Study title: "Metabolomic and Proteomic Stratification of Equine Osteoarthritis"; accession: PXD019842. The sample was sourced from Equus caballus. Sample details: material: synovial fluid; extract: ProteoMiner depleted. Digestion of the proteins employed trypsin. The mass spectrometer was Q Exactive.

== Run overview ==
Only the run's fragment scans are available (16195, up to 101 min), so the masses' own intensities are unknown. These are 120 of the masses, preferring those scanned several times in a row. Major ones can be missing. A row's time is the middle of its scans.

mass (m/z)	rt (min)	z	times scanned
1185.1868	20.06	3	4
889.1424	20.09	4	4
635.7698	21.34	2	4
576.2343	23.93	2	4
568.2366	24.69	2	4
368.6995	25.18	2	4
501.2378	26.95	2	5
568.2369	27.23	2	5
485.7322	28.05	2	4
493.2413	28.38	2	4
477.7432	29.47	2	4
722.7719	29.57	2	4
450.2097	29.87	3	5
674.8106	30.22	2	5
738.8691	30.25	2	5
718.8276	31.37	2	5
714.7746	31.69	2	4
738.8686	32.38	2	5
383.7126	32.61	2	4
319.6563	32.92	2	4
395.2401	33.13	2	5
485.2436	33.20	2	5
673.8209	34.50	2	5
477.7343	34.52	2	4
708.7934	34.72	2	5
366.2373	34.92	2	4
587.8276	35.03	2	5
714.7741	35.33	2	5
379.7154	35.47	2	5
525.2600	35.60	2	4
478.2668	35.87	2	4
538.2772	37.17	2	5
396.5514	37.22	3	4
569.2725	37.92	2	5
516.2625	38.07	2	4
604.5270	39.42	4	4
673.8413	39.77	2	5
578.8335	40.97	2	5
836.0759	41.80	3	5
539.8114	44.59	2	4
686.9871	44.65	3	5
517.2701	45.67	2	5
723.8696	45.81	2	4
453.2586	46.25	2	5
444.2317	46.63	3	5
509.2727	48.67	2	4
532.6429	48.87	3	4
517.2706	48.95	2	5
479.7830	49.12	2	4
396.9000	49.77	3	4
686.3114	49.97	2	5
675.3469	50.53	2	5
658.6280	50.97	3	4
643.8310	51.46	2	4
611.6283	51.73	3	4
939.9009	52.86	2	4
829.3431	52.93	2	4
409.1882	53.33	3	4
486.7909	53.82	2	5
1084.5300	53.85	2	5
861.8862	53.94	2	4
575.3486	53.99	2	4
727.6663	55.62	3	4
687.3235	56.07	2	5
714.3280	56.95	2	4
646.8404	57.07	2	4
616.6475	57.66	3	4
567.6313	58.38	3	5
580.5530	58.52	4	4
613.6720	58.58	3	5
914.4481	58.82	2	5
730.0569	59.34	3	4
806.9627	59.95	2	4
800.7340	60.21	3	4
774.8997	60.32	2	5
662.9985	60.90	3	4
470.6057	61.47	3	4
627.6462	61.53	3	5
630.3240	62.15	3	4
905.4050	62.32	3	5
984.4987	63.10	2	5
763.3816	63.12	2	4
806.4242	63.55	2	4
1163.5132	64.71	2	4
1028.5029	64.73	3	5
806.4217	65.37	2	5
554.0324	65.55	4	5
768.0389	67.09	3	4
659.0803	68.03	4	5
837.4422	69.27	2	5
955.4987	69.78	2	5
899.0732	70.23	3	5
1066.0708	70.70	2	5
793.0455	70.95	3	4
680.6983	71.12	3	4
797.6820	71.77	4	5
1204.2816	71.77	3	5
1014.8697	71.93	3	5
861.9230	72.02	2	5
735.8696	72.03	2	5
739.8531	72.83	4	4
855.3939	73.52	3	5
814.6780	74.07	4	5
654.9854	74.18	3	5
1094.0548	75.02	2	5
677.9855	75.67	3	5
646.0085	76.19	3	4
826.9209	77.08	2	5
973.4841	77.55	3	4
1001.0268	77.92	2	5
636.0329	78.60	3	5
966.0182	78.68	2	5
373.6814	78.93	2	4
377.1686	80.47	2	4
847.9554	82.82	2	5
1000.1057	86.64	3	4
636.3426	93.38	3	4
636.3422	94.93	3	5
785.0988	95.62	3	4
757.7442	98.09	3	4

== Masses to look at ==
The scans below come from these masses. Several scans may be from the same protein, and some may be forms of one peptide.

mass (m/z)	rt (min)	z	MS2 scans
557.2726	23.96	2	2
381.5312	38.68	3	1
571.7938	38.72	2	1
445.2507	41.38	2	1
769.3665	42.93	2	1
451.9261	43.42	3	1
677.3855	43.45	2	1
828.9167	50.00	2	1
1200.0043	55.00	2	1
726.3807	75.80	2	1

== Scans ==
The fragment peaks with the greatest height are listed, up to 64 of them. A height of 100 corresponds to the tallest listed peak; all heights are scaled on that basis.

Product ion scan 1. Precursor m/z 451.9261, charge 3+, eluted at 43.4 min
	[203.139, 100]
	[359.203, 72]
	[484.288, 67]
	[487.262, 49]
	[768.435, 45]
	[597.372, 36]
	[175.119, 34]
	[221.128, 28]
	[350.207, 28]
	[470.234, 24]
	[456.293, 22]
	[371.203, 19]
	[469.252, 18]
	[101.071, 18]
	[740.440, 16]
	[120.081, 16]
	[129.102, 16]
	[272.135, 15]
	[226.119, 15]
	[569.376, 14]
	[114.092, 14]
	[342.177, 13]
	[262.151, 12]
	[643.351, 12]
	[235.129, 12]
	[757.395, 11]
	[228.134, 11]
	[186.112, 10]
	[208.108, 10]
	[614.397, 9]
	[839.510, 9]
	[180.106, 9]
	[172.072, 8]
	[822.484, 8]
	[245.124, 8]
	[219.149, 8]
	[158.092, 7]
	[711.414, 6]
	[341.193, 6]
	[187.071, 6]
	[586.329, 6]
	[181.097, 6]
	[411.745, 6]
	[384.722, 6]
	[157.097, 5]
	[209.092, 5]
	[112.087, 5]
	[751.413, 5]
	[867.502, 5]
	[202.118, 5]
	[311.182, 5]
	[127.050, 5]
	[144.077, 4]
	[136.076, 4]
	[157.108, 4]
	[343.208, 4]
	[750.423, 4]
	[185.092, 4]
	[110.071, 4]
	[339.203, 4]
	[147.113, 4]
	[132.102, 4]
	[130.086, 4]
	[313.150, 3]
Peak labels: y1 = 175.119, y2 = 262.151, y3 = 359.203, y3²⁺ = 180.106, y4 = 487.262, y5 = 586.329, y6 = 643.351, y7 = 757.395, b2 = 272.135, b3 = 371.203, b4 = 484.288, b5 = 597.372, b6 = 711.414, b7 = 768.435, b7²⁺ = 384.722, b8 = 867.502, y1-H2O = 157.108, y1-NH3 = 158.092, y2-NH3 = 245.124, y3-H2O = 341.193, y3-NH3 = 342.177, y4-H2O = 469.252, y4-NH3 = 470.234, y4-H2O²⁺ = 235.129, b7-H2O = 750.423, b7-NH3 = 751.413, a3 = 343.208, a4 = 456.293, a5 = 569.376, a7 = 740.440, a8 = 839.510, int. GV-CO = 129.102, int. NG-CO = 144.077, int. GV = 157.097, int. NG = 172.072, int. PS = 185.092, int. QP = 226.119, int. LN = 228.134, int. QPS = 313.150, imm Q = 101.071, imm R-NH3 = 112.087
ID: RDVLLNGVQPSR
ID confidence: secure, 99%
Other possibilities: nothing close

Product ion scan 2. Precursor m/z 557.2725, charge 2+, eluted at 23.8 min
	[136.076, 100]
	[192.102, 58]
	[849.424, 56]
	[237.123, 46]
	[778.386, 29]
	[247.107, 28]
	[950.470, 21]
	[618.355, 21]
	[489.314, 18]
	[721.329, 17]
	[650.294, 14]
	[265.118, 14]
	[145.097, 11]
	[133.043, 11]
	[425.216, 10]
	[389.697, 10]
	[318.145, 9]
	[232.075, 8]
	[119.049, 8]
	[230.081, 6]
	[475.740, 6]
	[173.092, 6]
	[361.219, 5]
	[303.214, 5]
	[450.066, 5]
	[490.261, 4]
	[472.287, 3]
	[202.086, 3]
Peak labels: y2 = 303.214, y4 = 489.314, y5 = 618.355, y6 = 778.386, y6²⁺ = 389.697, y7 = 849.424, y7²⁺ = 425.216, y8 = 950.470, y8²⁺ = 475.740, b2 = 265.118, y4-NH3 = 472.287, b2-H2O = 247.107, b3-H2O = 318.145, a2 = 237.123, int. TA-CO = 145.097, int. TA = 173.092, int. AC[Carbamidomethyl] = 232.075, imm C(cam) = 133.043, imm Y = 136.076
ID: YTAC[Carbamidomethyl]ESVRK
ID confidence: probable, 90%
Other possibilities: nothing close

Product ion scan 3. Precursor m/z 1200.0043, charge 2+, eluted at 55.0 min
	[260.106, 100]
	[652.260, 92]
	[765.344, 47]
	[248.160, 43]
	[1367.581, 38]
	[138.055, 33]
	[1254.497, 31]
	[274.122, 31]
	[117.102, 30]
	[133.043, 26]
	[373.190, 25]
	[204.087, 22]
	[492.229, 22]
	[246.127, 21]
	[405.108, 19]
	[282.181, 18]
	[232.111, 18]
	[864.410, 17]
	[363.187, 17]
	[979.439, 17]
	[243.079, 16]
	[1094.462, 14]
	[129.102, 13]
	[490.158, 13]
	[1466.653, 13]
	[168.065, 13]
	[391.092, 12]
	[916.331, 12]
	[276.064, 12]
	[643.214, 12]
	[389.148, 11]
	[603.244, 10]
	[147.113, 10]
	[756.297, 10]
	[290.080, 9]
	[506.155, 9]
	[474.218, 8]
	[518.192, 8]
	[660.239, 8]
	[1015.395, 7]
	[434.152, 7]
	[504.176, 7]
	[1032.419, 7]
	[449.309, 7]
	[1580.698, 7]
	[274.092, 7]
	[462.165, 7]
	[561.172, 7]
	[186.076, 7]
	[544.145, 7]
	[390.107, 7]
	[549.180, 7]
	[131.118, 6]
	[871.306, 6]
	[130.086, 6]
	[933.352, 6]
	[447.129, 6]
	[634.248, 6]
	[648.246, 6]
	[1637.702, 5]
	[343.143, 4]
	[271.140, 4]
Peak labels: y1 = 147.113, y2 = 248.160, y3 = 363.187, y4 = 492.229, y5 = 652.260, y6 = 765.344, y7 = 864.410, y8 = 979.439, y9 = 1094.462, y10 = 1254.497, y11 = 1367.581, y12 = 1466.653, y13 = 1580.698, y14 = 1637.702, b2 = 260.106, b3 = 373.190, b5 = 648.246, b8 = 933.352, b9 = 1032.419, y1-H2O = 129.102, y1-NH3 = 130.086, y4-H2O = 474.218, y5-H2O = 634.248, b8-NH3 = 916.331, b9-NH3 = 1015.395, a2 = 232.111, int. C[Carbamidomethyl]I-CO = 246.127, int. GNV = 271.140, int. C[Carbamidomethyl]I = 274.122, int. C[Carbamidomethyl]D = 276.064, int. C[Carbamidomethyl]E = 290.080, int. IC[Carbamidomethyl]D = 389.148, int. C[Carbamidomethyl]DN = 390.107, int. C[Carbamidomethyl]DD = 391.092, int. C[Carbamidomethyl]ED = 405.108, int. C[Carbamidomethyl]IC[Carbamidomethyl] = 434.152, int. C[Carbamidomethyl]DNG = 447.129, int. C[Carbamidomethyl]DDV = 490.158, int. LC[Carbamidomethyl]DD = 504.176, int. C[Carbamidomethyl]EDT = 506.155, int. IC[Carbamidomethyl]ED = 518.192, int. C[Carbamidomethyl]IC[Carbamidomethyl]D = 549.180, imm C(cam) = 133.043
ID: VC[Carbamidomethyl]IC[Carbamidomethyl]DNGNVLC[Carbamidomethyl]DDVIC[Carbamidomethyl]EDTK
ID confidence: secure, 99%
Other possibilities: nothing close

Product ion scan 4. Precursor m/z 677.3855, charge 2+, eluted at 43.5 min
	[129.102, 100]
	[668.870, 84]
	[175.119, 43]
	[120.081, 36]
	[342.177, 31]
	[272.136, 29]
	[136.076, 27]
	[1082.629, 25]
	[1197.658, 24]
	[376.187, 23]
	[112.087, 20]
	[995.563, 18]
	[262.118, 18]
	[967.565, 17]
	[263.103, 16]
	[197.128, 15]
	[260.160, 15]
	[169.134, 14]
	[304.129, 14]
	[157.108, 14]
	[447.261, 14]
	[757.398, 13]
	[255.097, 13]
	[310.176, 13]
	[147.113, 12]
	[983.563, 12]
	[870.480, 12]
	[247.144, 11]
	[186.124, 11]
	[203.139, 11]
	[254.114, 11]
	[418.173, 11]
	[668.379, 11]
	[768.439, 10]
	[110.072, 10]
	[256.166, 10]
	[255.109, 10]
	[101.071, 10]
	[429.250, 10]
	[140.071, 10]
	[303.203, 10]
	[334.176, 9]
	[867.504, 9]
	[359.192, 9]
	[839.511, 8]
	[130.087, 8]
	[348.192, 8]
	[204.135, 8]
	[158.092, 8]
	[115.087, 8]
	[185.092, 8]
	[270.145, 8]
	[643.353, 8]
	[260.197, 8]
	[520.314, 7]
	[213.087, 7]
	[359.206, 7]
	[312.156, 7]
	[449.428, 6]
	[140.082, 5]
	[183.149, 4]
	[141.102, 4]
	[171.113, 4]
Same neutral mass as scan 1, in a different charge state and at about the same time. Shared peaks include scan 1's b2, b7, b8, y1, y3, y6 and y7.
Peak labels: y1 = 175.119, y3 = 359.206, y6 = 643.353, y7 = 757.398, y8 = 870.480, y9 = 983.563, y10 = 1082.629, y11 = 1197.658, b2 = 272.136, b7 = 768.439, b8 = 867.504, b9 = 995.563, y1-H2O = 157.108, y1-NH3 = 158.092, y3-NH3 = 342.177, b2-NH3 = 255.109, a8 = 839.511, a9 = 967.565, parent-H2O²⁺ = 668.379, parent-NH3²⁺ = 668.870, imm Q = 101.071, imm R-NH3 = 112.087
ID: RDVLLNGVQPSR
ID confidence: secure, 99%
Other possibilities: nothing close

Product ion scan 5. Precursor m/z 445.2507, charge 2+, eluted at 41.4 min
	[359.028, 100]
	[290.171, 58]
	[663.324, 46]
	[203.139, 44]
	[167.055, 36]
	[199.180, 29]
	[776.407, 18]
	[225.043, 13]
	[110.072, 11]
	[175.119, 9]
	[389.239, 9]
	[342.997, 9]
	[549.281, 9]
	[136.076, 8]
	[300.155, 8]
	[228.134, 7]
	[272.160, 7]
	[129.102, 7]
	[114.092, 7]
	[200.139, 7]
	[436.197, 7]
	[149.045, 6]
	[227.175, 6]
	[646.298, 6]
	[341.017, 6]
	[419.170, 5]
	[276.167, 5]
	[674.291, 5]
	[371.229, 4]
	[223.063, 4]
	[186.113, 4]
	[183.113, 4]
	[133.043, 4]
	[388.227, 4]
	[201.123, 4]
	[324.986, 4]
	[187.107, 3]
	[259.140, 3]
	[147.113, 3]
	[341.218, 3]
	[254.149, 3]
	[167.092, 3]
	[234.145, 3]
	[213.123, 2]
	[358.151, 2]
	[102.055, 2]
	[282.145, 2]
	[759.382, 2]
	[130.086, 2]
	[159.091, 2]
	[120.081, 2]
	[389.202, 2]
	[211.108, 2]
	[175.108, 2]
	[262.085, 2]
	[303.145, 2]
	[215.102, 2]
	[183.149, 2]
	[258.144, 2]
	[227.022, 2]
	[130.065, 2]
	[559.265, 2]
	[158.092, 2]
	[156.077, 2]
Peak labels: y1 = 175.119, y2 = 276.167, y3 = 436.197, y4 = 549.281, y5 = 663.324, y6 = 776.407, b2 = 227.175, b3 = 341.218, y1-NH3 = 158.092, y2-NH3 = 259.140, y3-NH3 = 419.170, y5-NH3 = 646.298, y6-NH3 = 759.382, a2 = 199.180, imm C(cam) = 133.043
ID: ILNLC[Carbamidomethyl]TR
ID confidence: secure, 99%
Other possibilities: nothing close

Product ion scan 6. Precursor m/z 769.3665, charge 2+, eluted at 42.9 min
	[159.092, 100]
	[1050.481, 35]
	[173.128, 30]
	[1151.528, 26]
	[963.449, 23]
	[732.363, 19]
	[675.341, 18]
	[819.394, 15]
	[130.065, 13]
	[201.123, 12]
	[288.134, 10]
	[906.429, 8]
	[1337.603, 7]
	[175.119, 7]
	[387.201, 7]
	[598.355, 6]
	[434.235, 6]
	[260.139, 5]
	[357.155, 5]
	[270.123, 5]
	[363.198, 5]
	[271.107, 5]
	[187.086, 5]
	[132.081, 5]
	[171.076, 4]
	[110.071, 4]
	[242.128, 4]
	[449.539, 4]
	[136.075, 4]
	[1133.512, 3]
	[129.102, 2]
Peak labels: y1 = 175.119, y3 = 363.198, y4 = 434.235, y7 = 675.341, y8 = 732.363, y9 = 819.394, y10 = 906.429, y11 = 963.449, y12 = 1050.481, y13 = 1151.528, y14 = 1337.603, b2 = 201.123, b3 = 387.201, y13-H2O = 1133.512, a2 = 173.128, int. WT-CO = 260.139, int. WT-H2O = 270.123, int. WT = 288.134, imm W = 159.092
ID: SIWTSGSSGPGSASTR
ID confidence: secure, 99%
Other possibilities: nothing close

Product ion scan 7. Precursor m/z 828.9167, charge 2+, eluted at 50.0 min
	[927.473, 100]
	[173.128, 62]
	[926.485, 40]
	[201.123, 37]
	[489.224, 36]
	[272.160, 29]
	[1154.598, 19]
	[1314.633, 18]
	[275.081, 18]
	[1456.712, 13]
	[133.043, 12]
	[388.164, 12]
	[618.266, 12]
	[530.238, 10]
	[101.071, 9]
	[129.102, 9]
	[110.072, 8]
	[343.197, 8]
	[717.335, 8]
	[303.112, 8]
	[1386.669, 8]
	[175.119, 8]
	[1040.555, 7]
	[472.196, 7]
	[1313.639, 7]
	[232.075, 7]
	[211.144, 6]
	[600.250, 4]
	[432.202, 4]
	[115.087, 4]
Peak labels: y1 = 175.119, y3 = 432.202, y4 = 489.224, y5 = 618.266, y6 = 717.335, y8 = 927.473, y9 = 1040.555, y10 = 1154.598, y11 = 1314.633, y13 = 1456.712, b2 = 201.123, b3 = 272.160, b4 = 343.197, y4-NH3 = 472.196, b6-NH3 = 600.250, a2 = 173.128, int. LP = 211.144, int. AC[Carbamidomethyl] = 232.075, int. C[Carbamidomethyl]N = 275.081, int. AAC[Carbamidomethyl] = 303.112, int. C[Carbamidomethyl]NL = 388.164, imm C(cam) = 133.043
ID: TVAAC[Carbamidomethyl]NLPIVQ[Deamidated]GPC[Carbamidomethyl]R
ID confidence: secure, 99%
Other possibilities: nothing close

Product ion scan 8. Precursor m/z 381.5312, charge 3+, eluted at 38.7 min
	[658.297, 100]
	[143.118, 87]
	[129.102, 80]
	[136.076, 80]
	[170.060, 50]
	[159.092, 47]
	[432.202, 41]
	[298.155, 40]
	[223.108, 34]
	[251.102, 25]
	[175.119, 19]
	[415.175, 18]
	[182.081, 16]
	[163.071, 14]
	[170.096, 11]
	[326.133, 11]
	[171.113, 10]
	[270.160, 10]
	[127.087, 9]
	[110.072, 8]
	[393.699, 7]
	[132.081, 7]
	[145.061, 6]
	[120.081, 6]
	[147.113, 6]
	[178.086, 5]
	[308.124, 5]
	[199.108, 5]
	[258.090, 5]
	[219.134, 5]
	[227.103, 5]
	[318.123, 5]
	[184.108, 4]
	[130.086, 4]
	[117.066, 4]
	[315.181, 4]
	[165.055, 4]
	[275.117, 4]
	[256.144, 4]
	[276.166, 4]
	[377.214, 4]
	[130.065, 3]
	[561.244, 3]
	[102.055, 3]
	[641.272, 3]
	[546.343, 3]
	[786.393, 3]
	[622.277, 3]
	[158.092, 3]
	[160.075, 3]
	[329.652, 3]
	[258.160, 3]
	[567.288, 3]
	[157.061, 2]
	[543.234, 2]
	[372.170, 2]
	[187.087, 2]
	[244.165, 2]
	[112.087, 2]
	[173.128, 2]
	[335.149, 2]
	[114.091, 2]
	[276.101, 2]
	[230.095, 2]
Peak labels: y1 = 175.119, y2 = 335.149, y3 = 432.202, y4 = 561.244, y5 = 658.297, y5²⁺ = 329.652, y6 = 786.393, y6²⁺ = 393.699, b2 = 171.113, y1-NH3 = 158.092, y2-NH3 = 318.123, y3-NH3 = 415.175, y4-H2O = 543.234, y5-NH3 = 641.272, a2 = 143.118, int. PE-CO = 199.108, int. PE = 227.103, int. PC[Carbamidomethyl]-CO = 230.095, int. PC[Carbamidomethyl] = 258.090, int. WK = 315.181, imm E = 102.055, imm R-NH3 = 112.087, imm W = 159.092
ID: AVWKPEPC[Carbamidomethyl]R
ID confidence: secure, 99%
Other possibilities: nothing close

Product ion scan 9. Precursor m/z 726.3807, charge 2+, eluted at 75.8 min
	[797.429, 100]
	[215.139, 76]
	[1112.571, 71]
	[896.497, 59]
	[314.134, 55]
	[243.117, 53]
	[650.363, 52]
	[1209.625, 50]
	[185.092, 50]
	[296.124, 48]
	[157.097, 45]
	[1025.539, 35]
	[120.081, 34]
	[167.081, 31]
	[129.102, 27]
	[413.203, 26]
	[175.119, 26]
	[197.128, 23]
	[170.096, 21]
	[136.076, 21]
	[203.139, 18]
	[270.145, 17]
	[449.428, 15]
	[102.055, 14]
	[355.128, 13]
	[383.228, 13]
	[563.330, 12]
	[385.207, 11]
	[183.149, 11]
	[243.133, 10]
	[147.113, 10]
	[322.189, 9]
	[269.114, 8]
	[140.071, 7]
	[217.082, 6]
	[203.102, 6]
Peak labels: y1 = 175.119, y2 = 322.189, y4 = 563.330, y5 = 650.363, y6 = 797.429, y7 = 896.497, y8 = 1025.539, y9 = 1112.571, y10 = 1209.625, b2 = 243.133, a1 = 102.055, a2 = 215.139, int. PS-CO = 157.097, int. PS-H2O = 167.081, int. PS = 185.092, int. SE = 217.082, int. PSE-H2O = 296.124, int. PSE = 314.134, int. PSEV = 413.203, imm F = 120.081
ID: ELPSEVFSQLFR
ID confidence: secure, 99%
Other possibilities: nothing close

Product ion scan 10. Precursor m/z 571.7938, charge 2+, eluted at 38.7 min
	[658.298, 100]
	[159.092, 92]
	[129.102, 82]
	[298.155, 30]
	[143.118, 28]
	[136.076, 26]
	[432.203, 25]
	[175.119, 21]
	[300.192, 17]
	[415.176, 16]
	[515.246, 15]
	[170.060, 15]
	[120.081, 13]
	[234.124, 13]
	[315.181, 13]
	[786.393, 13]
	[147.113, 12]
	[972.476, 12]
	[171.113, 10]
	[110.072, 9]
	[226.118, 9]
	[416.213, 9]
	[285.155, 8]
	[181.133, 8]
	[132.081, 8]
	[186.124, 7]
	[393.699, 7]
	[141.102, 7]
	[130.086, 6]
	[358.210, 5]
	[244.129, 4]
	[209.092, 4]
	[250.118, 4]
Same neutral mass as scan 8, at another charge and at about the same time. The peaks in common include scan 8's b2, y1, y3, y5, y6 and y6²⁺.
Peak labels: y1 = 175.119, y3 = 432.203, y5 = 658.298, y6 = 786.393, y6²⁺ = 393.699, y7 = 972.476, b2 = 171.113, y3-NH3 = 415.176, a2 = 143.118, int. WK = 315.181, imm W = 159.092
ID: AVWKPEPC[Carbamidomethyl]R
ID confidence: secure, 99%
Other possibilities: nothing close

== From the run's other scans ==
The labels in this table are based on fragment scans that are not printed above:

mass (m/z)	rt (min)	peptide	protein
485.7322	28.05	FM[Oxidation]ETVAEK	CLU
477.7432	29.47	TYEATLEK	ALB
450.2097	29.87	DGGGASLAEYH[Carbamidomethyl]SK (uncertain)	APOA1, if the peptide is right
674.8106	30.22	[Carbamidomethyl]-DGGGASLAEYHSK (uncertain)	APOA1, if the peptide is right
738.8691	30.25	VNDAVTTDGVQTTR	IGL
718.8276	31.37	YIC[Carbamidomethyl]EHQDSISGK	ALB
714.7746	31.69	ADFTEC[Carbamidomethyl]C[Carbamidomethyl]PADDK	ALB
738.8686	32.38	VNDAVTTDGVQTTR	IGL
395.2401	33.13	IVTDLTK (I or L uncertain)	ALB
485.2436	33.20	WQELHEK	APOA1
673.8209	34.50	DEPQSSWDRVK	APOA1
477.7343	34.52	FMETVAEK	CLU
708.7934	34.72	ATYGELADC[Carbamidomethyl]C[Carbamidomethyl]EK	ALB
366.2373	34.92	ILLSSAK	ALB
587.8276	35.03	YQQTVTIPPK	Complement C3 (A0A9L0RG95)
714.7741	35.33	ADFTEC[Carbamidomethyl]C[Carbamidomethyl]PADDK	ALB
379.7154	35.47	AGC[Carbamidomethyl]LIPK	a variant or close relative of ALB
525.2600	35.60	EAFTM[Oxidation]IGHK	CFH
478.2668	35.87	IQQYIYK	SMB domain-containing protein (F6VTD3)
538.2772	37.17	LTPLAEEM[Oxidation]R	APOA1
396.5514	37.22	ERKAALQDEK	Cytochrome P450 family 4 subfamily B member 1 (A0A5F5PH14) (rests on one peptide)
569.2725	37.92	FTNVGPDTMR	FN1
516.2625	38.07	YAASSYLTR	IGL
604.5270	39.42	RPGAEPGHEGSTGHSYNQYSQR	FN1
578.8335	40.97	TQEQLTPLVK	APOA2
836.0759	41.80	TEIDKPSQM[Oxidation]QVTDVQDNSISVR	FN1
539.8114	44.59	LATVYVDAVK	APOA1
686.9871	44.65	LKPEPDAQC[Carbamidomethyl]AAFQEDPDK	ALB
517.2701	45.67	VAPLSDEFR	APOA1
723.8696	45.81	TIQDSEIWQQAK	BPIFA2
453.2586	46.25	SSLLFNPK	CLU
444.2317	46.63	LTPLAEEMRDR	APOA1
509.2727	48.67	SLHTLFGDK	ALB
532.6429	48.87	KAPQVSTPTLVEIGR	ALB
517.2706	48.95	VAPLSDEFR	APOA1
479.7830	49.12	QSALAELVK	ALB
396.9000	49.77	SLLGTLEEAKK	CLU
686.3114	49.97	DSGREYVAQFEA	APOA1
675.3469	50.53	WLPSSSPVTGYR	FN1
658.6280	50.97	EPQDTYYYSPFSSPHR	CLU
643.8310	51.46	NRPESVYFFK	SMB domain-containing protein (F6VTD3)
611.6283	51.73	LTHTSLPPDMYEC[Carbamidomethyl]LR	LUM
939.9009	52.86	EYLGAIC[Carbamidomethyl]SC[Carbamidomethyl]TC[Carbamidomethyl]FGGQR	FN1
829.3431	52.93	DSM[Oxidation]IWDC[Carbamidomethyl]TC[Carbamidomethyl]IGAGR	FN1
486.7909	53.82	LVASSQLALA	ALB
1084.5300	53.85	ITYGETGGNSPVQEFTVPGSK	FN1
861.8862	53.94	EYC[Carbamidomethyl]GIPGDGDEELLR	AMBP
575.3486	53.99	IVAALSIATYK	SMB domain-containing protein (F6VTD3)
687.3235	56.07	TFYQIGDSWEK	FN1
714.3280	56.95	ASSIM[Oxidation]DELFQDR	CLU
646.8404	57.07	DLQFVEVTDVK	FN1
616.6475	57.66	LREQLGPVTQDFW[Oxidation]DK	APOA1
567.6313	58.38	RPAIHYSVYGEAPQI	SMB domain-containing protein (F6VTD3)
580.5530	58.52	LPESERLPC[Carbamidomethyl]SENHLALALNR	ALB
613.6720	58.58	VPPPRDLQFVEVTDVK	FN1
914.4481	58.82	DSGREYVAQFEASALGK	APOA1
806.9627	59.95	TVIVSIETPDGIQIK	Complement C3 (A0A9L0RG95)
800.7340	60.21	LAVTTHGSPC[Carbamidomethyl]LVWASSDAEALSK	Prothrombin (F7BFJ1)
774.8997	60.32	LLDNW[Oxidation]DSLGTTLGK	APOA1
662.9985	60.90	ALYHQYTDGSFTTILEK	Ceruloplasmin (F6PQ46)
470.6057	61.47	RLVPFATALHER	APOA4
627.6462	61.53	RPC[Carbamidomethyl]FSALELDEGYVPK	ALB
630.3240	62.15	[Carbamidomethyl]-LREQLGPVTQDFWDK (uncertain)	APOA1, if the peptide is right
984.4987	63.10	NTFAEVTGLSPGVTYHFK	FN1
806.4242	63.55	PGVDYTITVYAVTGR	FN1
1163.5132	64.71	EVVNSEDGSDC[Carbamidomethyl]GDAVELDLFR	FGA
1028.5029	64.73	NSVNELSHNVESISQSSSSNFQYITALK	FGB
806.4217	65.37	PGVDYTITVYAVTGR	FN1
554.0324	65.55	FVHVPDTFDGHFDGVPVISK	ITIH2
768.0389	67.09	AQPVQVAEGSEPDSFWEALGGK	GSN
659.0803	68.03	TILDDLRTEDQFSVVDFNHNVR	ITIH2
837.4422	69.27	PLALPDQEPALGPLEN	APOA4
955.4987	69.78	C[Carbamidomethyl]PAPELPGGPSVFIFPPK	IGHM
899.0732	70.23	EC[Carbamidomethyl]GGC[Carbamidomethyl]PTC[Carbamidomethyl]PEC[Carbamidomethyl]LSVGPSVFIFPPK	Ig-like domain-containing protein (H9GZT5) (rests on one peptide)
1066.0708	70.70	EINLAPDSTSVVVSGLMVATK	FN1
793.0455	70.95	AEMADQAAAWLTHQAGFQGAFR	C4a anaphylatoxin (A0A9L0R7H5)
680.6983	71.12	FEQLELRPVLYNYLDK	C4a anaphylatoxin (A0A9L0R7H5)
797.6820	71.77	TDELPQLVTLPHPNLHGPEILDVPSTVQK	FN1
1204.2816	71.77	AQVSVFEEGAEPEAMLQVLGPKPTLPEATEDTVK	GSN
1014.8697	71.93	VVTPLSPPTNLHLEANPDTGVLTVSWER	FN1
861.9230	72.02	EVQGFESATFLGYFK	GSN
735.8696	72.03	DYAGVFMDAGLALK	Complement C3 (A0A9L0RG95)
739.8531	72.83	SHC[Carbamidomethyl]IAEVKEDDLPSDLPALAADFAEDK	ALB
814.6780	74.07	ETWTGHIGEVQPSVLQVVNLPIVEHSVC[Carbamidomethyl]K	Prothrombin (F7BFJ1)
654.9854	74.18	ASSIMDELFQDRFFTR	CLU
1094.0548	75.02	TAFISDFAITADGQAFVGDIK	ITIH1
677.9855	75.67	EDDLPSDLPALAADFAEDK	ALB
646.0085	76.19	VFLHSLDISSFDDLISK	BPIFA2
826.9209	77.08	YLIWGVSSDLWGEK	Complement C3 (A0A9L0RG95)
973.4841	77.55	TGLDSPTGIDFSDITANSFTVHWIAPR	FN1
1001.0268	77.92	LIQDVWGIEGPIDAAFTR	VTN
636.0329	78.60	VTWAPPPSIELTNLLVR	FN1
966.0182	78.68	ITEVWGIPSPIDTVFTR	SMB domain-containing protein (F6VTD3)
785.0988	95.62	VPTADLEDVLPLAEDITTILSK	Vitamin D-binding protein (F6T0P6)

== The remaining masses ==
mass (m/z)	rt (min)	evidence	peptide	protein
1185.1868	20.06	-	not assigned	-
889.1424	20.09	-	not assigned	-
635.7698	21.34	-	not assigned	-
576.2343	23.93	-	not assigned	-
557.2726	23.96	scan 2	YTAC[Carbamidomethyl]ESVRK	-
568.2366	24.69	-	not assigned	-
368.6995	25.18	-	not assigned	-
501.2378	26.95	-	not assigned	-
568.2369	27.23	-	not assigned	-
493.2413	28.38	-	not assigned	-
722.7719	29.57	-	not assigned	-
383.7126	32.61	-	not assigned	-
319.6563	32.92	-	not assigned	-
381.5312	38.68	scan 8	AVWKPEPC[Carbamidomethyl]R	COL1A1
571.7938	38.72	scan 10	AVWKPEPC[Carbamidomethyl]R	COL1A1
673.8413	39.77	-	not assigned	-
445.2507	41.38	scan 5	ILNLC[Carbamidomethyl]TR	Complement C3 (A0A9L0RG95)
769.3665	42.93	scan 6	SIWTSGSSGPGSASTR	FGA
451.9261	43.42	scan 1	RDVLLNGVQPSR	Complement C3 (A0A9L0RG95)
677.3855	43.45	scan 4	RDVLLNGVQPSR	Complement C3 (A0A9L0RG95)
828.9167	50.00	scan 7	TVAAC[Carbamidomethyl]NLPIVQ[Deamidated]GPC[Carbamidomethyl]R	AMBP
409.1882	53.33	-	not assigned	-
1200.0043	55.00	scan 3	VC[Carbamidomethyl]IC[Carbamidomethyl]DNGNVLC[Carbamidomethyl]DDVIC[Carbamidomethyl]EDTK	COL1A1
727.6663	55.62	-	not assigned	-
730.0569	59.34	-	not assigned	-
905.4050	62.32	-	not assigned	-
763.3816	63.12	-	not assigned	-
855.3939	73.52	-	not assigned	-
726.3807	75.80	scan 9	ELPSEVFSQLFR	CPN2
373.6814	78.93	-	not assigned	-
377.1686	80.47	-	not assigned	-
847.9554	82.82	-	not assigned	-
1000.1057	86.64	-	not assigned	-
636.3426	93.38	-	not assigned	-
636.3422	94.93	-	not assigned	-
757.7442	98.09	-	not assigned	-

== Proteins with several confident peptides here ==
- Scans 1, 4 and 5: 2 peptides of Complement C3 (C3, A0A9L0RG95). These scans cover residues 377-388 and 1458-1464 of its 1736 residues.
- Scans 3, 8 and 10: 2 peptides of Collagen type I alpha 1 chain (COL1A1, A0A9L0RB71). These scans cover residues 43-71 of its 1455 residues.